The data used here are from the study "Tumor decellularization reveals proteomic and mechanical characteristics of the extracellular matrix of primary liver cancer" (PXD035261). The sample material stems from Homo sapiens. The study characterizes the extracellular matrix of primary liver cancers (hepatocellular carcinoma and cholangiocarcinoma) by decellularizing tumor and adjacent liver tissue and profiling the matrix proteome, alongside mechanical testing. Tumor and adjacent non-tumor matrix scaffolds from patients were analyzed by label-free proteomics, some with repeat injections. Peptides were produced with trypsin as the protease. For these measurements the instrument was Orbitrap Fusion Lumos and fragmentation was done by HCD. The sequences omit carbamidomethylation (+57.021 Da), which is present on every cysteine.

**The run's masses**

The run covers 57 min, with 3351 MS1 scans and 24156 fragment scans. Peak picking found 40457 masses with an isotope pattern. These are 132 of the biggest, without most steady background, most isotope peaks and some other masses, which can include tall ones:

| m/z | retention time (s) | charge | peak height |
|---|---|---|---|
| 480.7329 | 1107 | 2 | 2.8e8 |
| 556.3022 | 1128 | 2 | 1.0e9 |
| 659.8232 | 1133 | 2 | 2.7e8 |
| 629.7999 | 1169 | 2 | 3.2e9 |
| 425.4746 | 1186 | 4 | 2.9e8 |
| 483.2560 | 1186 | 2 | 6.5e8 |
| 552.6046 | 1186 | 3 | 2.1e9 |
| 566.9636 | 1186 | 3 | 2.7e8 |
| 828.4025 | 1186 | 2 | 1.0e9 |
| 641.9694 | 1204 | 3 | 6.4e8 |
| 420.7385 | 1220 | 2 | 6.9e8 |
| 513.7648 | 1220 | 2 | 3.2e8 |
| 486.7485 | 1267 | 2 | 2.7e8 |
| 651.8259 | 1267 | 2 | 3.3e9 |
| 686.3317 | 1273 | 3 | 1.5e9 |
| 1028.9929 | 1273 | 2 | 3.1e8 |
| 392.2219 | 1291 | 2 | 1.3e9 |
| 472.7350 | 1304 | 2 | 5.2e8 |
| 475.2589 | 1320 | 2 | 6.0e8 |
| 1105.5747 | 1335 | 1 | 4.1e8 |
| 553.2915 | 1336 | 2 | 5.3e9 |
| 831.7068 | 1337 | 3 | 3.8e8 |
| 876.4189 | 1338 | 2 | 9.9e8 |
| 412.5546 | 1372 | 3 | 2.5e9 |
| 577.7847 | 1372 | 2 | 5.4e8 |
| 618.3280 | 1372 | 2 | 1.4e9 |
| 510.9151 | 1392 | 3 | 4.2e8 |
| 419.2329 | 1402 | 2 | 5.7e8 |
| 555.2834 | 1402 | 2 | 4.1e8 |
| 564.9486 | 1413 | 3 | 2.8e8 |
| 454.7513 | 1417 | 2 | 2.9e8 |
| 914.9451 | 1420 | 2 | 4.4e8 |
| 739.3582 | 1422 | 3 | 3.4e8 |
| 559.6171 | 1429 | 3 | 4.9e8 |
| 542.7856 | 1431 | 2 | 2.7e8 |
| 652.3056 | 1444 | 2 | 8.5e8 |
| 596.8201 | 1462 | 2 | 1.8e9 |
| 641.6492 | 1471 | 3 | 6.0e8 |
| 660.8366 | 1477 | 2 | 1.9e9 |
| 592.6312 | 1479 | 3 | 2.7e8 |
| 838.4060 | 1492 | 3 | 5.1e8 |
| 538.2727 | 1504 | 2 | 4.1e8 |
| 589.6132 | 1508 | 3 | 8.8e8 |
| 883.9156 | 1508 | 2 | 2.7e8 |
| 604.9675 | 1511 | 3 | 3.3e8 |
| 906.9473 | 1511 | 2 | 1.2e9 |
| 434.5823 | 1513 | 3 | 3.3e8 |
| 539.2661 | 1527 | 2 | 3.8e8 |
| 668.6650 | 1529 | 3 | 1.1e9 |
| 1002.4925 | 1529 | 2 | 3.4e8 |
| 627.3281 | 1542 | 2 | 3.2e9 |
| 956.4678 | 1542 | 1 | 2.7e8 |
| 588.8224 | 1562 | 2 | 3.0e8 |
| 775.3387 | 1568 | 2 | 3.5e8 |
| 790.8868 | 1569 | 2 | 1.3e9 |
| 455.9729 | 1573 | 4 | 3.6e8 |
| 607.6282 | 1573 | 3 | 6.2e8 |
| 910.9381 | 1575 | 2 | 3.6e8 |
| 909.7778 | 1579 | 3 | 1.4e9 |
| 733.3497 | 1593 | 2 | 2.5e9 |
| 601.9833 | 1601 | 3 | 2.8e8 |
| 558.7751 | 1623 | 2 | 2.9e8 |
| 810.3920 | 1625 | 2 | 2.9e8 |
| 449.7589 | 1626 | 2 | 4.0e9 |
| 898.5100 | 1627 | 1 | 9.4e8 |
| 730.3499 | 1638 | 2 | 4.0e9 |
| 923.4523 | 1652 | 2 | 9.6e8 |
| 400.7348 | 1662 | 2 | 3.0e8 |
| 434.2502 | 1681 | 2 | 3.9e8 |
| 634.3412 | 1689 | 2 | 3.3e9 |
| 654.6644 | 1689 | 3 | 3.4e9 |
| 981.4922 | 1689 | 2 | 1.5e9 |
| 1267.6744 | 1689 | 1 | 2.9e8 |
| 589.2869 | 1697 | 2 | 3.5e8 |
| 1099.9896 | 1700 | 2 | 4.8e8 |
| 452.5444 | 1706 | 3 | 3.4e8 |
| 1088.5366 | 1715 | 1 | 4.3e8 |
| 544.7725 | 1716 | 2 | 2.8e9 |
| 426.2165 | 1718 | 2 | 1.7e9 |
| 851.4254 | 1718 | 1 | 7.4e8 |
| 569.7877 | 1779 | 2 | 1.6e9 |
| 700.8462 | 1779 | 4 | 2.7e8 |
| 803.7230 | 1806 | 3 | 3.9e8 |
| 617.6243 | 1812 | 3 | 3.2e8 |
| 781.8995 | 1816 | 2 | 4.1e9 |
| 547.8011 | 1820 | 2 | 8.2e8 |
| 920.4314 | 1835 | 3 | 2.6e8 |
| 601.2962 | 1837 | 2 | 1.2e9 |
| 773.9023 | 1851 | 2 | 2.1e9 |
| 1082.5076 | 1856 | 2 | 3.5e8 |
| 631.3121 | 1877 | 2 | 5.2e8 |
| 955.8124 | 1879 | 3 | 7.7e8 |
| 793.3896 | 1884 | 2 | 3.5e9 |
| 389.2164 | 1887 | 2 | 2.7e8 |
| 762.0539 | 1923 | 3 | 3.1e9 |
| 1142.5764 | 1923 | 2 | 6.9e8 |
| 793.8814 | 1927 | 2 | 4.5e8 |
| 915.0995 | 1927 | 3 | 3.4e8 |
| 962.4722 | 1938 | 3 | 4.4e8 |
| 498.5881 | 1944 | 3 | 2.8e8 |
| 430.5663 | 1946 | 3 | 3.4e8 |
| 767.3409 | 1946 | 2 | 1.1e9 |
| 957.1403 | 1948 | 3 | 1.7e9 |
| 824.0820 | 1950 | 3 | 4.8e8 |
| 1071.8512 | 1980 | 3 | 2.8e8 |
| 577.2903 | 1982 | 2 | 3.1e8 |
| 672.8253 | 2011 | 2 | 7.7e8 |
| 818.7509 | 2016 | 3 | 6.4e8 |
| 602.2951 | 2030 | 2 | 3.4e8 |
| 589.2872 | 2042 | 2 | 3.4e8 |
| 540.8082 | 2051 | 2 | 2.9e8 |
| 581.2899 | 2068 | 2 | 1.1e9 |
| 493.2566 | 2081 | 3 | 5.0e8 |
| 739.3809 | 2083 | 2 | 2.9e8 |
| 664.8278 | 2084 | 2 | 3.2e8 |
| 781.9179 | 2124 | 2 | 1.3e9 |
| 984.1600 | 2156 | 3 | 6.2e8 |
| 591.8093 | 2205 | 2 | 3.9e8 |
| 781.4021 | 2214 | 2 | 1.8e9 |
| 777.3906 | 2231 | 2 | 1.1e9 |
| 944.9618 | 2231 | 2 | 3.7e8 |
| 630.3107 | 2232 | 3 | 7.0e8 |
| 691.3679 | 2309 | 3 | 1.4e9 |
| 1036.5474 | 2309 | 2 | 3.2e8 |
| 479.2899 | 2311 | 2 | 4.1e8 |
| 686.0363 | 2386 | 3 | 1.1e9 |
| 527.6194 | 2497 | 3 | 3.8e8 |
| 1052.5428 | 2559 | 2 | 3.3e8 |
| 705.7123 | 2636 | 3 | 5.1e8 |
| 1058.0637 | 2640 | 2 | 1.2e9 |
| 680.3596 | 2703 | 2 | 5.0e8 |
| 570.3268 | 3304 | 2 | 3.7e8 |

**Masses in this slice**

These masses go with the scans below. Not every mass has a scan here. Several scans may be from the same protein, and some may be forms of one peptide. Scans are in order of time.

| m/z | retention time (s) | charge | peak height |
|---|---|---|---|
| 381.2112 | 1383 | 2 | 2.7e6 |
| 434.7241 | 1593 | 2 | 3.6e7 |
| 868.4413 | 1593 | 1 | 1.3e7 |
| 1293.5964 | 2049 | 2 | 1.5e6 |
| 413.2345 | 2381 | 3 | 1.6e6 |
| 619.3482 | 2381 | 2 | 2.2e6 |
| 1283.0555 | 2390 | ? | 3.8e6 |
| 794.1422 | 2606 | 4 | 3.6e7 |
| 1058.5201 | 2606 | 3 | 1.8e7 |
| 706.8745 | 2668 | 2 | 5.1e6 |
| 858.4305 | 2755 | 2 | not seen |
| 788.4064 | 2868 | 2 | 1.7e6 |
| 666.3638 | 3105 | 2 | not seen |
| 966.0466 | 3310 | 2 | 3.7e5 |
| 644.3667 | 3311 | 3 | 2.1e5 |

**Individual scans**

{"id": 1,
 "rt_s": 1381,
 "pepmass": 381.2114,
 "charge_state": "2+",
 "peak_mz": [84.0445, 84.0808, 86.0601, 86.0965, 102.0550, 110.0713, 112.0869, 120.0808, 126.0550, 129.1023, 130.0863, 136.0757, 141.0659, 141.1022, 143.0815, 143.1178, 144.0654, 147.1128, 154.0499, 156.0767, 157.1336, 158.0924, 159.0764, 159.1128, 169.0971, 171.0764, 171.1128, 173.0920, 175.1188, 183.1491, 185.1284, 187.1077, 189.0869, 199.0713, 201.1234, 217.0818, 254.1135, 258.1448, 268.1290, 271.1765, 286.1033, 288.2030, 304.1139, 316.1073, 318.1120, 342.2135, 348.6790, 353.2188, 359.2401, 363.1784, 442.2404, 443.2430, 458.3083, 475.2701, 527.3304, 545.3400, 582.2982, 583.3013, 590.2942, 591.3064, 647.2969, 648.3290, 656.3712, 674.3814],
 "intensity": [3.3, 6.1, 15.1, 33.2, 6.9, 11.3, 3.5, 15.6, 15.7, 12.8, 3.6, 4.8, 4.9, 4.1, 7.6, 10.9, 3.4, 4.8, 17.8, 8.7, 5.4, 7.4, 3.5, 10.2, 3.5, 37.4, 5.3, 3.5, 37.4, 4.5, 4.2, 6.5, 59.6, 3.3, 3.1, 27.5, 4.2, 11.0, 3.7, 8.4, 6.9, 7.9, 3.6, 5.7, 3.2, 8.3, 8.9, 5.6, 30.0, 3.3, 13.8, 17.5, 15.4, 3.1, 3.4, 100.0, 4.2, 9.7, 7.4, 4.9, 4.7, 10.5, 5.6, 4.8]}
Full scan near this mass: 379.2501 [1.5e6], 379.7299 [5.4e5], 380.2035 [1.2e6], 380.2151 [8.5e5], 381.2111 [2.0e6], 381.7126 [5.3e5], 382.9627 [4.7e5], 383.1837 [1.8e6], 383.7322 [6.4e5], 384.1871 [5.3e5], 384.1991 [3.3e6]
ID: SESVALR
ID confidence: confident, 99%
Interpreted peaks: y(5) 545.3400; a(2) 189.0869; y(1) 175.1188; imm(L/I) 86.0965; y(3) 359.2401; b(2) 217.0818; y(4) 458.3083; internal SVA 258.1448; internal VA-CO 143.1178; internal SV-CO 159.1128; y(2)-NH3 271.1765; y(3)-NH3 342.2135; y(2) 288.2030; y(1)-NH3 158.0924; imm(E) 102.0550; b(3)-H2O 286.1033; internal SV 187.1077; y(6)-H2O 656.3712; internal AL-CO 157.1336; internal VA 171.1128; y(6) 674.3814; internal AL 185.1284; b(3) 304.1139; internal SV-H2O 169.0971; imm(R-NH3) 112.0869; y(5)-H2O 527.3304; b(2)-H2O 199.0713; imm(E-H2O) 84.0445

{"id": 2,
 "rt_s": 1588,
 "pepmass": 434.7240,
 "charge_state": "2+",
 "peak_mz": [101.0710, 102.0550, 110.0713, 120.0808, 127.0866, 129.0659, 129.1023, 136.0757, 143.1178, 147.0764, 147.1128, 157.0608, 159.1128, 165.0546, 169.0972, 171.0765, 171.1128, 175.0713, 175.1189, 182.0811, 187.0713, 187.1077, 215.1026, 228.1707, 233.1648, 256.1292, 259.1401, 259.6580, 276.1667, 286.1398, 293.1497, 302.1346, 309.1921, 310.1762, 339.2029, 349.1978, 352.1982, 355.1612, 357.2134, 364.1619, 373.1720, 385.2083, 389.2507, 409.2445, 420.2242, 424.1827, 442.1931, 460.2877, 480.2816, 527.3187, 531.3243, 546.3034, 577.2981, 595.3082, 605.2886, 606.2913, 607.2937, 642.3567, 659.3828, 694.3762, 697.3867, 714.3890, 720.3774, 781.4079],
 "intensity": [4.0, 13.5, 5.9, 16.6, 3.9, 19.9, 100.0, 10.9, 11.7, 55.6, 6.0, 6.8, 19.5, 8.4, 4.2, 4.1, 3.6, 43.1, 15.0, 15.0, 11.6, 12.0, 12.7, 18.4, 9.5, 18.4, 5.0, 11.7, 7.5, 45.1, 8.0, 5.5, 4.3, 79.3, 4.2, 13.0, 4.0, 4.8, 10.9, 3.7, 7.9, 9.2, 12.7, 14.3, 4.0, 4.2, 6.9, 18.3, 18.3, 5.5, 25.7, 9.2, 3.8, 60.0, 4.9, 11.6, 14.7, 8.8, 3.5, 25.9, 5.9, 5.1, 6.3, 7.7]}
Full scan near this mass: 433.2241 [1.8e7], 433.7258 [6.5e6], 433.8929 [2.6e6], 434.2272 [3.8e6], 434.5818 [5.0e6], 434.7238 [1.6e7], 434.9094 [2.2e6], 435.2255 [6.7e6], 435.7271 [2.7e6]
ID: SSVDAVKY
ID confidence: confident, 99%
Interpreted peaks: y(2) 310.1762; y(5) 595.3082; a(2) 147.0764; internal VDA 286.1398; b(2) 175.0713; y(6) 694.3762; b(3)-H2O 256.1292; y(4) 480.2816; y(1) 182.0811; y(3) 409.2445; imm(Y) 136.0757; internal VDAV 385.2083; y(2)-NH3 293.1497; internal SVDA 373.1720; y(7) 781.4079; b(5)-H2O 442.1931; b(2)-H2O 157.0608; internal SVD 302.1346; y(5)-H2O 577.2981

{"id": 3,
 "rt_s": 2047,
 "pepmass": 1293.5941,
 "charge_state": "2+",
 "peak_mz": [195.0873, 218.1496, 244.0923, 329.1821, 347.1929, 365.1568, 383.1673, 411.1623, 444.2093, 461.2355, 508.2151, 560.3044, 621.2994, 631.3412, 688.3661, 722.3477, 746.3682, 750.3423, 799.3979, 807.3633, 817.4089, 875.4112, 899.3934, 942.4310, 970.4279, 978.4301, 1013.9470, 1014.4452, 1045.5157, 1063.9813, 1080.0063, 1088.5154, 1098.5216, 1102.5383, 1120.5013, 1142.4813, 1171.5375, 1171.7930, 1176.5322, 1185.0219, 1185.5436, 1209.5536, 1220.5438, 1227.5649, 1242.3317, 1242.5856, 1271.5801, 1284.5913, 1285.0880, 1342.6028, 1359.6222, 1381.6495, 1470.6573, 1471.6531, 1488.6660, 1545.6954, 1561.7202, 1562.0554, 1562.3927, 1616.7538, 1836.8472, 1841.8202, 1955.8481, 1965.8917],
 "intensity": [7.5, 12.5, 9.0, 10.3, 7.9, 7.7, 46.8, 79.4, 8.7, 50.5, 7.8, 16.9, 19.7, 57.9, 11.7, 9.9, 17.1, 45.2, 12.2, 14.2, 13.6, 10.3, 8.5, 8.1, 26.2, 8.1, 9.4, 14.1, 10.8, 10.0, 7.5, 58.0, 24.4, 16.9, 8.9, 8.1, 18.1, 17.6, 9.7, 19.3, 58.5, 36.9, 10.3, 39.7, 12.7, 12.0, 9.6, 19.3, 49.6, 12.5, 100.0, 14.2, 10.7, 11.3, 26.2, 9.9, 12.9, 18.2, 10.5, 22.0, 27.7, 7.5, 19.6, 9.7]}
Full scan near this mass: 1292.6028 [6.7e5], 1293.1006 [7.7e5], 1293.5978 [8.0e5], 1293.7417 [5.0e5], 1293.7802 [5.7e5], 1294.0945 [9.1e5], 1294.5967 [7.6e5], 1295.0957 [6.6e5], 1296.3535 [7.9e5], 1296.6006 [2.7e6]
ID: TDGHPLEGYKEPCGGLEDAVNEAK
ID confidence: confident, 99%
Interpreted peaks: y(13) 1359.6222; b(4) 411.1623; y(20)^2 1088.5154; y(6) 631.3412; y(4) 461.2355; parent-NH3^2 1285.0880; a(4) 383.1673; b(7) 750.3423; b(11) 1227.5649; b(11)-H2O 1209.5536; y(17) 1836.8472; b(9) 970.4279; y(14) 1488.6660; b(10) 1098.5216; y(15) 1616.7538; b(6) 621.2994; b(18) 1955.8481; parent-H2O^2 1284.5913; b(22)^2 1185.0219; y(7) 746.3682; y(11) 1102.5383; y(5) 560.3044; b(8) 807.3633; b(19)^2 isotope 1014.4452; y(13)-NH3 1342.6028; y(2) 218.1496; internal PLEGYK 688.3661; y(14)-H2O isotope 1471.6531; y(10) 1045.5157; y(14)-H2O 1470.6573; b(23)^2 1220.5438; y(3)-H2O 329.1821; y(8) 875.4112; a(7) 722.3477; y(18) 1965.8917; b(19)^2 1013.9470; internal NE 244.0923; b(21)^2 1120.5013; y(4)-NH3 444.2093; b(18)^2 978.4301; a(9) 942.4310; y(3) 347.1929; b(5) 508.2151; y(20)-NH3^2 1080.0063; internal GH 195.0873

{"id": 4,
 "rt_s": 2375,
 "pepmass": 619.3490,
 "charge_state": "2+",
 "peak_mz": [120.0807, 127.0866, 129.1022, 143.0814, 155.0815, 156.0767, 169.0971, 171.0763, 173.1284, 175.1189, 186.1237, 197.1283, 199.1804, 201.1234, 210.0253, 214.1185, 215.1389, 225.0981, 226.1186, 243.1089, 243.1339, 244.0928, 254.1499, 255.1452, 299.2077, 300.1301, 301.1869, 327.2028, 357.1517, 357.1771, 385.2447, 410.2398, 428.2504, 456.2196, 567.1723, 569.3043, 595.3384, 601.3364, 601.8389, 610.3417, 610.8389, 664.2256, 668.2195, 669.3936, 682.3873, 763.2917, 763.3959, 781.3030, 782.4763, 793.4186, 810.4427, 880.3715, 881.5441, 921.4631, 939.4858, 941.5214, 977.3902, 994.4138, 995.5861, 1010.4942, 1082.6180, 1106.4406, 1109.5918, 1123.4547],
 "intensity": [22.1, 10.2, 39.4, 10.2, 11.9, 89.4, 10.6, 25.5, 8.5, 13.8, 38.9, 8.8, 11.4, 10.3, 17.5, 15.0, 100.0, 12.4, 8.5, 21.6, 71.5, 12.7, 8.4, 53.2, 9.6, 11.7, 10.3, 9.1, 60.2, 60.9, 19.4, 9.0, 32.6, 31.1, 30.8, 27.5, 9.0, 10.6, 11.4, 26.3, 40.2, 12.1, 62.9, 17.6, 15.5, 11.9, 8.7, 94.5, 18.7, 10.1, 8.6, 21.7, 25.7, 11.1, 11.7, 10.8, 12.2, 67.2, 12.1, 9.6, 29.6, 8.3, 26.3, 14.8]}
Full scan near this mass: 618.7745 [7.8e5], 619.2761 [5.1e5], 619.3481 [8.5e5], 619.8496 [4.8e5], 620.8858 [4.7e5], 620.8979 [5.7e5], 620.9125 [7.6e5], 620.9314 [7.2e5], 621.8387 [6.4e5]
ID: KGLEQLLVGGSH
ID confidence: confident, 99%
Interpreted peaks: y(1) 156.0767; y(4) 357.1517; parent-NH3^2 610.8389; b(2) 186.1237; b(4) 428.2504; y(5) 456.2196; b(11) 1082.6180; y(6) 569.3043; parent-H2O^2 610.3417; y(11) 1109.5918; b(8) 881.5441; y(2) 243.1089; b(7) 782.4763; b(6) 669.3936; y(7) 682.3873; internal VGG 214.1185; y(2)-H2O 225.0981; b(10) 995.5861; y(3) 300.1301; y(9) 939.4858; b(2)-NH3 169.0971; y(8)-NH3 793.4186; b(3) 299.2077; internal LVGG 327.2028; b(4)-H2O 410.2398; y(8) 810.4427

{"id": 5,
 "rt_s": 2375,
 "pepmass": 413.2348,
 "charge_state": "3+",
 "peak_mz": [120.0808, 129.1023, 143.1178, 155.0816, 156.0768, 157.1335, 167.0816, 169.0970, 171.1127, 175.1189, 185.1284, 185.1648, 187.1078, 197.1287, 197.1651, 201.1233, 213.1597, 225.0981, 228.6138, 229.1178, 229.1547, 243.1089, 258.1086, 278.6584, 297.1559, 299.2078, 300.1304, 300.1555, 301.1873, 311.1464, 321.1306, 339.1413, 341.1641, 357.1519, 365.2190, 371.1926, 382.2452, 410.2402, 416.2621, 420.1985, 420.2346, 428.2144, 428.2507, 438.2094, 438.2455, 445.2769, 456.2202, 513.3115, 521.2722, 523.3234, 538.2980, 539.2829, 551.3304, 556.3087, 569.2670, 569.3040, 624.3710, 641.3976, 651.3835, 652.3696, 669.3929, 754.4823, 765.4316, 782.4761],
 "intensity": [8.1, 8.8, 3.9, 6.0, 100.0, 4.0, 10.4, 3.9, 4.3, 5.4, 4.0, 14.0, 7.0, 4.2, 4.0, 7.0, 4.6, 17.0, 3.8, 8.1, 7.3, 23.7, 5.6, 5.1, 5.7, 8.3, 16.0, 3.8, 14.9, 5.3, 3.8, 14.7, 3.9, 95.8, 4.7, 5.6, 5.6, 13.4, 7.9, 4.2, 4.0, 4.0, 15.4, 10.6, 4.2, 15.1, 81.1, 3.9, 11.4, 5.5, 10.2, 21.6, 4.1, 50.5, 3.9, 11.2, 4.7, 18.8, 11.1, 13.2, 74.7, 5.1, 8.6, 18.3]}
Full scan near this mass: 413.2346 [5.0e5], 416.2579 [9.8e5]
The same neutral mass as scan 4, in a different charge state and at about the same time. The peaks in common include that scan's b(6), b(7), y(1), y(2), y(3), y(4), y(5) and y(6).
ID: KGLEQLLVGGSH
ID confidence: confident, 99%
Interpreted peaks: y(1) 156.0768; y(4) 357.1519; y(5) 456.2202; b(6) 669.3929; b(5) 556.3087; y(2) 243.1089; b(5)-NH3 539.2829; a(6) 641.3976; b(7) 782.4761; y(2)-H2O 225.0981; y(3) 300.1304; b(4) 428.2507; y(4)-H2O 339.1413; internal LV-CO 185.1648; b(4)-H2O 410.2402; b(6)-NH3 652.3696; y(6) 569.3040; b(6)-H2O 651.3835; y(5)-H2O 438.2094; b(5)-H2O 538.2980; b(3) 299.2078; internal EQ 258.1086; internal LEQ 371.1926; b(5)^2 278.6584; a(7) 754.4823; internal LV 213.1597; internal GL 171.1127; internal GLEQ 428.2144; internal GL-CO 143.1178; b(2)-NH3 169.0970; y(5)^2 228.6138; internal GLE 300.1555

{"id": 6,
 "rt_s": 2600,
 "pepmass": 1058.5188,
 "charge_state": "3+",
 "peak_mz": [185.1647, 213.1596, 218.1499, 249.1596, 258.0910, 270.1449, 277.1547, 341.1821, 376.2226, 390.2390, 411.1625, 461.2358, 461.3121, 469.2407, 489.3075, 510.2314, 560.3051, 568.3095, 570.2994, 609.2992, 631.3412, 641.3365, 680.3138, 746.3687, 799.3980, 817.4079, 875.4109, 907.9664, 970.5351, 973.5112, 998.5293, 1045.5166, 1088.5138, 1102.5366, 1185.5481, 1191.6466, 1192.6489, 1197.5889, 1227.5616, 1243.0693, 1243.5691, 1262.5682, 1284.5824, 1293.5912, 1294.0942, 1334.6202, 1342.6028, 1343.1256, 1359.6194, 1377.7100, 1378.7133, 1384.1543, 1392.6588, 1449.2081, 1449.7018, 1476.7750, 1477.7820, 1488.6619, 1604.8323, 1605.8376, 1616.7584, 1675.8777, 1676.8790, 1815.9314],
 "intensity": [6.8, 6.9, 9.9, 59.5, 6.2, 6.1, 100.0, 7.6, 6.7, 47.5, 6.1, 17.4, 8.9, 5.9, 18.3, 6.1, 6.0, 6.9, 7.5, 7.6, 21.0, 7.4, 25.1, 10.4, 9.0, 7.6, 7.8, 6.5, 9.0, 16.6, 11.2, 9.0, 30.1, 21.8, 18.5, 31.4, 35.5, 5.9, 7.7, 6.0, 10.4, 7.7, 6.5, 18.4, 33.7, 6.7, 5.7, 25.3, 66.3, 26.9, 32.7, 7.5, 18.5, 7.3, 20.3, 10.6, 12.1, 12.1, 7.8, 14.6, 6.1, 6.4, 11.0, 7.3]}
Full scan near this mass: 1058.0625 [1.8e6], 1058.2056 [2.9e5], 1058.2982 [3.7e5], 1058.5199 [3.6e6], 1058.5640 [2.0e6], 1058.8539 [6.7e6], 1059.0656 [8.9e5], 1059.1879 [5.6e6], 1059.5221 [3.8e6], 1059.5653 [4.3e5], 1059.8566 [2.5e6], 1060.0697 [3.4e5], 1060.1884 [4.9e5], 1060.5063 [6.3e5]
Relative to scan 3, the neutral mass is about 587.36 Da heavier. Shared peaks include scan 3's y(7), y(8), y(10), y(11), y(13), y(14), y(15) and y(20)^2. Moved by the same mass: that scan's b(4) to 998.5293 (b(9) here).
ID: YLIVVTDGHPLEGYKEPCGGLEDAVNEAK
ID confidence: confident, 99%
Interpreted peaks: b(2) 277.1547; y(13) 1359.6194; a(2) 249.1596; b(3) 390.2390; y(24)^2 isotope 1294.0942; y(20)^2 1088.5138; y(25)^2 1343.1256; y(13)^2 680.3138; y(11) 1102.5366; y(6) 631.3412; y(27)^2 isotope 1449.7018; y(26)^2 1392.6588; y(22)^2 1185.5481; y(24)^2 1293.5912; b(4) 489.3075; y(4) 461.2358; y(14) 1488.6619; b(9) 998.5293; y(7) 746.3687; y(23)^2 isotope 1243.5691; y(2) 218.1499; a(9) 970.5351; y(10) 1045.5166; a(4) 461.3121; y(8) 875.4109; y(12) 1262.5682; y(26)-NH3^2 1384.1543; y(27)^2 1449.2081; internal IV 213.1596; internal IV-CO 185.1647; y(25)-NH3^2 1334.6202; y(24)-H2O^2 1284.5824; b(16)^2 907.9664; internal PC 258.0910; internal TDGH 411.1625; y(15) 1616.7584; y(5) 560.3051; y(23)^2 1243.0693; y(13)-NH3 1342.6028

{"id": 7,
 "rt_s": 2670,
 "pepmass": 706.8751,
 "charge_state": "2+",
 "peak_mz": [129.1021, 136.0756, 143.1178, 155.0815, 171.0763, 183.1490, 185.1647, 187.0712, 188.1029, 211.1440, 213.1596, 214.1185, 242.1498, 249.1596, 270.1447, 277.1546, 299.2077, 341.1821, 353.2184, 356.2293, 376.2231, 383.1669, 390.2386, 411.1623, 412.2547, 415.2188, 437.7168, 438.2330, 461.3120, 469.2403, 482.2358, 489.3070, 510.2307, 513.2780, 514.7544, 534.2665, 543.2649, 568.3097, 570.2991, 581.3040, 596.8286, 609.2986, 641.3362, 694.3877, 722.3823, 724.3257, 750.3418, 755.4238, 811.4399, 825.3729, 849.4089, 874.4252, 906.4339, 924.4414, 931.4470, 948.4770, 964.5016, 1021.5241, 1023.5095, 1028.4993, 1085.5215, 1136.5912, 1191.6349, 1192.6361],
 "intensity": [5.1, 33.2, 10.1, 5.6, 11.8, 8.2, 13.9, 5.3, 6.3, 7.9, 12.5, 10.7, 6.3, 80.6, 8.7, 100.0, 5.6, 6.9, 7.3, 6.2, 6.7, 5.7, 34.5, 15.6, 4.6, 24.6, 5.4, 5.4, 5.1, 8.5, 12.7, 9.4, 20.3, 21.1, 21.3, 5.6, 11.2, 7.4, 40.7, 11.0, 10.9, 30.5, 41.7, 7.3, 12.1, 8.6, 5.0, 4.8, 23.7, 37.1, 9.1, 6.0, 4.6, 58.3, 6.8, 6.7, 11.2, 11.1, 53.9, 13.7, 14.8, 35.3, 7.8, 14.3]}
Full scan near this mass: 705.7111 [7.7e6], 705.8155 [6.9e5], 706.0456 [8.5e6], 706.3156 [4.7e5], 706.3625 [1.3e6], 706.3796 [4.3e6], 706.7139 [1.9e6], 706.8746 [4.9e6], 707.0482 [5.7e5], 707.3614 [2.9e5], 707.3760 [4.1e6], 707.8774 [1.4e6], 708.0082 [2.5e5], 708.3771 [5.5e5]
Relative to scan 6, the neutral mass is about 1760.80 Da lighter. The peaks in common include scan 6's b(2), b(3) and b(4).
ID: YLIVVTDGHPLEG
ID confidence: confident, 99%
Interpreted peaks: b(2) 277.1546; a(2) 249.1596; y(9) 924.4414; y(10) 1023.5095; y(8) 825.3729; y(11) 1136.5912; b(3) 390.2386; imm(Y) 136.0756; y(6) 609.2986; y(4) 415.2188; internal TDGH 411.1623; internal IV-CO 185.1647; internal IV 213.1596; b(4) 489.3070; y(7) 724.3257; internal PL-CO 183.1490; internal PL 211.1440; y(5)-H2O 534.2665; y(2)-H2O 187.0712; a(4) 461.3120; y(9)-H2O 906.4339

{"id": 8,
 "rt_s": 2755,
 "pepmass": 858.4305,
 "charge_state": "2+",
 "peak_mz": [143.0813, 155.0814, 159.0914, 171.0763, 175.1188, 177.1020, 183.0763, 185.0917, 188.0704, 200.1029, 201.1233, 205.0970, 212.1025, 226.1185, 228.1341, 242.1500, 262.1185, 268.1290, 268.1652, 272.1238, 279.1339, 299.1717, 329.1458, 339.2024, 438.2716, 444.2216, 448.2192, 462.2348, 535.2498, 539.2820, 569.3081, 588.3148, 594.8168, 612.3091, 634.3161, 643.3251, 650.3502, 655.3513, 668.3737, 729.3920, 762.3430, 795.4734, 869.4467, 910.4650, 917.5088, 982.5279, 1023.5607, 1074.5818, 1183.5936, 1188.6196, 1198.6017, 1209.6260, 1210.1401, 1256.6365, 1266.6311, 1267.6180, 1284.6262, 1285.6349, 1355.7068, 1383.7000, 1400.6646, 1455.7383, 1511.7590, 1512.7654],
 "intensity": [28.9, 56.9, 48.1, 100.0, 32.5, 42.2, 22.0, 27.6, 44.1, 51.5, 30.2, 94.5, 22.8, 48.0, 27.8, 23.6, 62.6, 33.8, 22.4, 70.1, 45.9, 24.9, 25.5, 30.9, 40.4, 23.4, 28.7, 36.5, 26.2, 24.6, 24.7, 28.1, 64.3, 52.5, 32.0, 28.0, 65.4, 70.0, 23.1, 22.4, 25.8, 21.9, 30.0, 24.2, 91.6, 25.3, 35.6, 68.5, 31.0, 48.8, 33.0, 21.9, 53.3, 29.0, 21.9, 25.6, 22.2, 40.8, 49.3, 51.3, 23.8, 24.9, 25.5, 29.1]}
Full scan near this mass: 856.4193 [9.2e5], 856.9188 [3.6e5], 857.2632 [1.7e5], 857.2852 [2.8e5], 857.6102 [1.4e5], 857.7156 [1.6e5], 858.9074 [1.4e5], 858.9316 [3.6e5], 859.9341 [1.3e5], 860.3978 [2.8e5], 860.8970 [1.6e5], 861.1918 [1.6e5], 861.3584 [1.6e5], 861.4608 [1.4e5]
ID: AQEGLRPGTLCTVAGW
ID confidence: confident, 99%
Interpreted peaks: y(1) 205.0970; b(6) 655.3513; y(2) 262.1185; b(2) 200.1029; b(13) 1383.7000; a(13) 1355.7068; imm(W) 159.0914; b(10) 1023.5607; b(12)-NH3^2 634.3161; b(11) 1183.5936; b(15) isotope 1512.7654; a(12) 1256.6365; internal VAG 228.1341; b(12)-NH3 1267.6180; b(3) 329.1458; b(15) 1511.7590; b(9) 910.4650; b(12) 1284.6262; b(2)-NH3 183.0763; b(12)-H2O 1266.6311

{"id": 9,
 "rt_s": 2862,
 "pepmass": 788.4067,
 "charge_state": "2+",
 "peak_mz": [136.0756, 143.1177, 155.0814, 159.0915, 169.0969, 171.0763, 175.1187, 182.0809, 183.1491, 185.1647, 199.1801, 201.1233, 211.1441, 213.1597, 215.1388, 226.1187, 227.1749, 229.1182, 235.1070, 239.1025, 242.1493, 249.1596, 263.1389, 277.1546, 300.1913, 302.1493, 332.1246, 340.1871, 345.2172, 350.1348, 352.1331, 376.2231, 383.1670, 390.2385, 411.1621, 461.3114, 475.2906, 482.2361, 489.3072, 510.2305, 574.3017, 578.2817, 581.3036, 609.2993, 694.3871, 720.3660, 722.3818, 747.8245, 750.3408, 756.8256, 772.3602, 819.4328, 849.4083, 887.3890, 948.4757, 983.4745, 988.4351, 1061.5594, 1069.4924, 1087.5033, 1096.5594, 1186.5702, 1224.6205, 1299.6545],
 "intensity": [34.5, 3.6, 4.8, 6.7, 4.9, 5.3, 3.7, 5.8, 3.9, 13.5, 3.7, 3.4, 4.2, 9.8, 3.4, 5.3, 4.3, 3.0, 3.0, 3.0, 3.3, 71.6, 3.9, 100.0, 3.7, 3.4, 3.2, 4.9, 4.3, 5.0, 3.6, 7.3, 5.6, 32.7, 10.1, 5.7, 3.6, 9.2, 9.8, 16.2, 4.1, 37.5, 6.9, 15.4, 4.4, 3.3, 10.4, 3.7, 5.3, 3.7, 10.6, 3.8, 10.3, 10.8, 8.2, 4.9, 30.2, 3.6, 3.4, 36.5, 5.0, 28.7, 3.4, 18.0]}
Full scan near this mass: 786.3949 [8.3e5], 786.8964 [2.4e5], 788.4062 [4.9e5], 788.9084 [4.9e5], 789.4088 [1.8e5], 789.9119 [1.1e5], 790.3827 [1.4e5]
Compared with scan 7, this peptide measures about 163.06 Da heavier. Shared peaks include that scan's b(2), b(3) and b(4). Moved by the same mass: scan 7's y(4) to 578.2817 (y(5) here), y(6) to 772.3602 (y(7) here), y(7) to 887.3890 (y(8) here), y(8) to 988.4351 (y(9) here), y(9) to 1087.5033 (y(10) here).
ID: YLIVVTDGHPLEGY
ID confidence: confident, 99%
Interpreted peaks: b(2) 277.1546; a(2) 249.1596; y(5) 578.2817; y(10) 1087.5033; imm(Y) 136.0756; b(3) 390.2385; y(9) 988.4351; y(11) 1186.5702; y(12) 1299.6545; internal IV-CO 185.1647; y(8) 887.3890; y(7) 772.3602; internal TDGH 411.1621; internal IV 213.1597; b(4) 489.3072; y(1) 182.0809; a(4) 461.3114; y(3)-H2O 350.1348; internal PLE 340.1871; internal LI 227.1749; internal PL 211.1441; internal PL-CO 183.1491; internal LI-CO 199.1801; internal VVT 300.1913; internal VT 201.1233; y(10)-H2O 1069.4924; y(2) 239.1025

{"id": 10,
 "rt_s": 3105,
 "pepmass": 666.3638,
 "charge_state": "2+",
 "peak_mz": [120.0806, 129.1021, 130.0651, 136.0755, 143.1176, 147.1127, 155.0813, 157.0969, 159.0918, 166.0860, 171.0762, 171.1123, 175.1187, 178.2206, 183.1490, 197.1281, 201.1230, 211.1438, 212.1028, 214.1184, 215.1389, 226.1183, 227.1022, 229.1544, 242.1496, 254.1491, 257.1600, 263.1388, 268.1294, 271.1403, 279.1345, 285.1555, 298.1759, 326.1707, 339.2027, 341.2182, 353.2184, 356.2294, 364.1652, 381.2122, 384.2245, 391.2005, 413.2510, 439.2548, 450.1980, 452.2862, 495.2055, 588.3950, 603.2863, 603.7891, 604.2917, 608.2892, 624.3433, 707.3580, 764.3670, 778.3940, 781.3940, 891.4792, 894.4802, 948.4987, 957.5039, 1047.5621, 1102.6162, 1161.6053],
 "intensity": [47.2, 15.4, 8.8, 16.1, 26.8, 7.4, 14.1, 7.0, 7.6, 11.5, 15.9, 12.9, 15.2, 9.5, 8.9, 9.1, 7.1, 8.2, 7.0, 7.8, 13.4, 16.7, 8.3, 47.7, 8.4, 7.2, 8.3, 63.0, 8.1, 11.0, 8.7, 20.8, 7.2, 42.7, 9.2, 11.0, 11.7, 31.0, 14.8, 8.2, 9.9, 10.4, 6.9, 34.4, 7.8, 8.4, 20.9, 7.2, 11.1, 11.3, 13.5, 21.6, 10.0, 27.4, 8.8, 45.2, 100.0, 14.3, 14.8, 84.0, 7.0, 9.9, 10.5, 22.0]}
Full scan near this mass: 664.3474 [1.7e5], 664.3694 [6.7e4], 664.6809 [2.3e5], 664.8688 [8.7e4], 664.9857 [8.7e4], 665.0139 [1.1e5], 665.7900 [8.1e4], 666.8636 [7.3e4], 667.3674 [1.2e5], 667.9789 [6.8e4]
ID: GLGGVGLAVIMGCK
ID confidence: confident, 99%
Interpreted peaks: y(9) 948.4987; y(7) 778.3940; a(5) 356.2294; y(6) 707.3580; a(2) 143.1176; y(12) 1161.6053; y(5) 608.2892; y(4) 495.2055; b(4) 285.1555; y(1)-H2O 129.1021; y(3) 364.1652; y(8) 891.4792; b(2) 171.1123; internal GGVG 271.1403; internal VGLA 341.2182; y(10) 1047.5621; b(5) 384.2245; internal GLA 242.1496; a(4) 257.1600; internal GGV 214.1184; y(1) 147.1127

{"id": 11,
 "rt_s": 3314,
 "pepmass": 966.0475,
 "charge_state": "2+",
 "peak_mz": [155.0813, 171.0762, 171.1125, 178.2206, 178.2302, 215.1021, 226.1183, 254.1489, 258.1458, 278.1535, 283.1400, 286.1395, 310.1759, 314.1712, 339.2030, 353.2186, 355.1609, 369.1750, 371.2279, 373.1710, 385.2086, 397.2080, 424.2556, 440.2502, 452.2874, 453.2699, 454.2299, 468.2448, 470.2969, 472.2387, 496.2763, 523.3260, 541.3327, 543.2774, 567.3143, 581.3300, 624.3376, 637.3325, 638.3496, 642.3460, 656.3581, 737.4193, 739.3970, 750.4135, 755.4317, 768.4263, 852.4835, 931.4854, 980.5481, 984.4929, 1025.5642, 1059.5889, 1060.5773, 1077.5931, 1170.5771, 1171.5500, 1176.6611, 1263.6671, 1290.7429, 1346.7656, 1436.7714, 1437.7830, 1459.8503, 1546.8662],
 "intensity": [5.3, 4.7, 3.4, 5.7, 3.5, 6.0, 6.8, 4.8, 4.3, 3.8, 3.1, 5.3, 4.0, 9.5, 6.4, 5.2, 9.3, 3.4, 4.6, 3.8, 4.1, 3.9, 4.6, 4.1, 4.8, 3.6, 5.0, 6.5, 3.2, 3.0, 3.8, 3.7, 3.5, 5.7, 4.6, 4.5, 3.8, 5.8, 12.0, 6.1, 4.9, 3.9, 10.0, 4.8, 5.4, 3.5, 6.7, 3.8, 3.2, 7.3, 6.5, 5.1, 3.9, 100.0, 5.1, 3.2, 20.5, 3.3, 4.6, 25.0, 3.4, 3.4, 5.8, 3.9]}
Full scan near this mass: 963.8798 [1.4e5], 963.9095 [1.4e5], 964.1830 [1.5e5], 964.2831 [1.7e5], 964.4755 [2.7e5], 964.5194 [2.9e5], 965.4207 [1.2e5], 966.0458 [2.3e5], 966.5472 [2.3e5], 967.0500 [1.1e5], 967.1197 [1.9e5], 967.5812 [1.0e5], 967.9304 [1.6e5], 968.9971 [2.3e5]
ID: VDVASLGLVPQLTGGTLYK
ID confidence: confident, 99%
Interpreted peaks: y(10) 1077.5931; y(13) 1346.7656; y(11) 1176.6611; y(6) 638.3496; y(7) 739.3970; b(3) 314.1712; internal PQ 226.1183; y(8) 852.4835; internal PQL 339.2030; b(7) 642.3460; b(2) 215.1021; y(14) 1459.8503; b(8) 755.4317; internal DVA 286.1395; y(10)-H2O 1059.5889; b(5)-H2O 454.2299; b(6)-H2O 567.3143; internal VASL 371.2279; y(5) 581.3300; internal VAS 258.1458; internal PQLT 440.2502; b(4) 385.2086; y(2) 310.1759; b(8)-H2O 737.4193; internal DVAS 373.1710; b(7)-H2O 624.3376; internal VA 171.1125; y(9) 980.5481; b(5) 472.2387

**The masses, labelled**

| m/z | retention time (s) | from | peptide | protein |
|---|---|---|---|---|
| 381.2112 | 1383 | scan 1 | SESVALR | COL6A1 (or a close relative) |
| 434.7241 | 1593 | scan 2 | SSVDAVKY | COL6A1 |
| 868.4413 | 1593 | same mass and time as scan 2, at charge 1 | SSVDAVKY | COL6A1 |
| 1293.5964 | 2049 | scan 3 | TDGHPLEGYKEPCGGLEDAVNEAK | COL6A1 |
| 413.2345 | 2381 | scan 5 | KGLEQLLVGGSH | COL6A1 |
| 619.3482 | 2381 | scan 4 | KGLEQLLVGGSH | COL6A1 |
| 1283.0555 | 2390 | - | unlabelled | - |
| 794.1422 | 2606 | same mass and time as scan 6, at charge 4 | YLIVVTDGHPLEGYKEPCGGLEDAVNEAK | COL6A1 |
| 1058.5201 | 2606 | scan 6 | YLIVVTDGHPLEGYKEPCGGLEDAVNEAK | COL6A1 |
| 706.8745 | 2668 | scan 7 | YLIVVTDGHPLEG | COL6A1 |
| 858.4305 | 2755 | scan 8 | AQEGLRPGTLCTVAGW | CTSG |
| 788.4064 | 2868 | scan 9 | YLIVVTDGHPLEGY | COL6A1 |
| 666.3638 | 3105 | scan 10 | GLGGVGLAVIMGCK | ADH5 |
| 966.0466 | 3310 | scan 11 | VDVASLGLVPQLTGGTLYK | SEC24D |
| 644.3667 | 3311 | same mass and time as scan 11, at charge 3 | VDVASLGLVPQLTGGTLYK | SEC24D |

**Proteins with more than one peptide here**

- Scans 1, 2, 3, 4, 5, 6, 7 and 9: 7 peptides of Collagen alpha-1(VI) chain (COL6A1, P12109). These scans cover residues 45-51, 115-122, 135-146 and 152-180 of its 1028 residues. 1 of the peptides could also come from a close relative.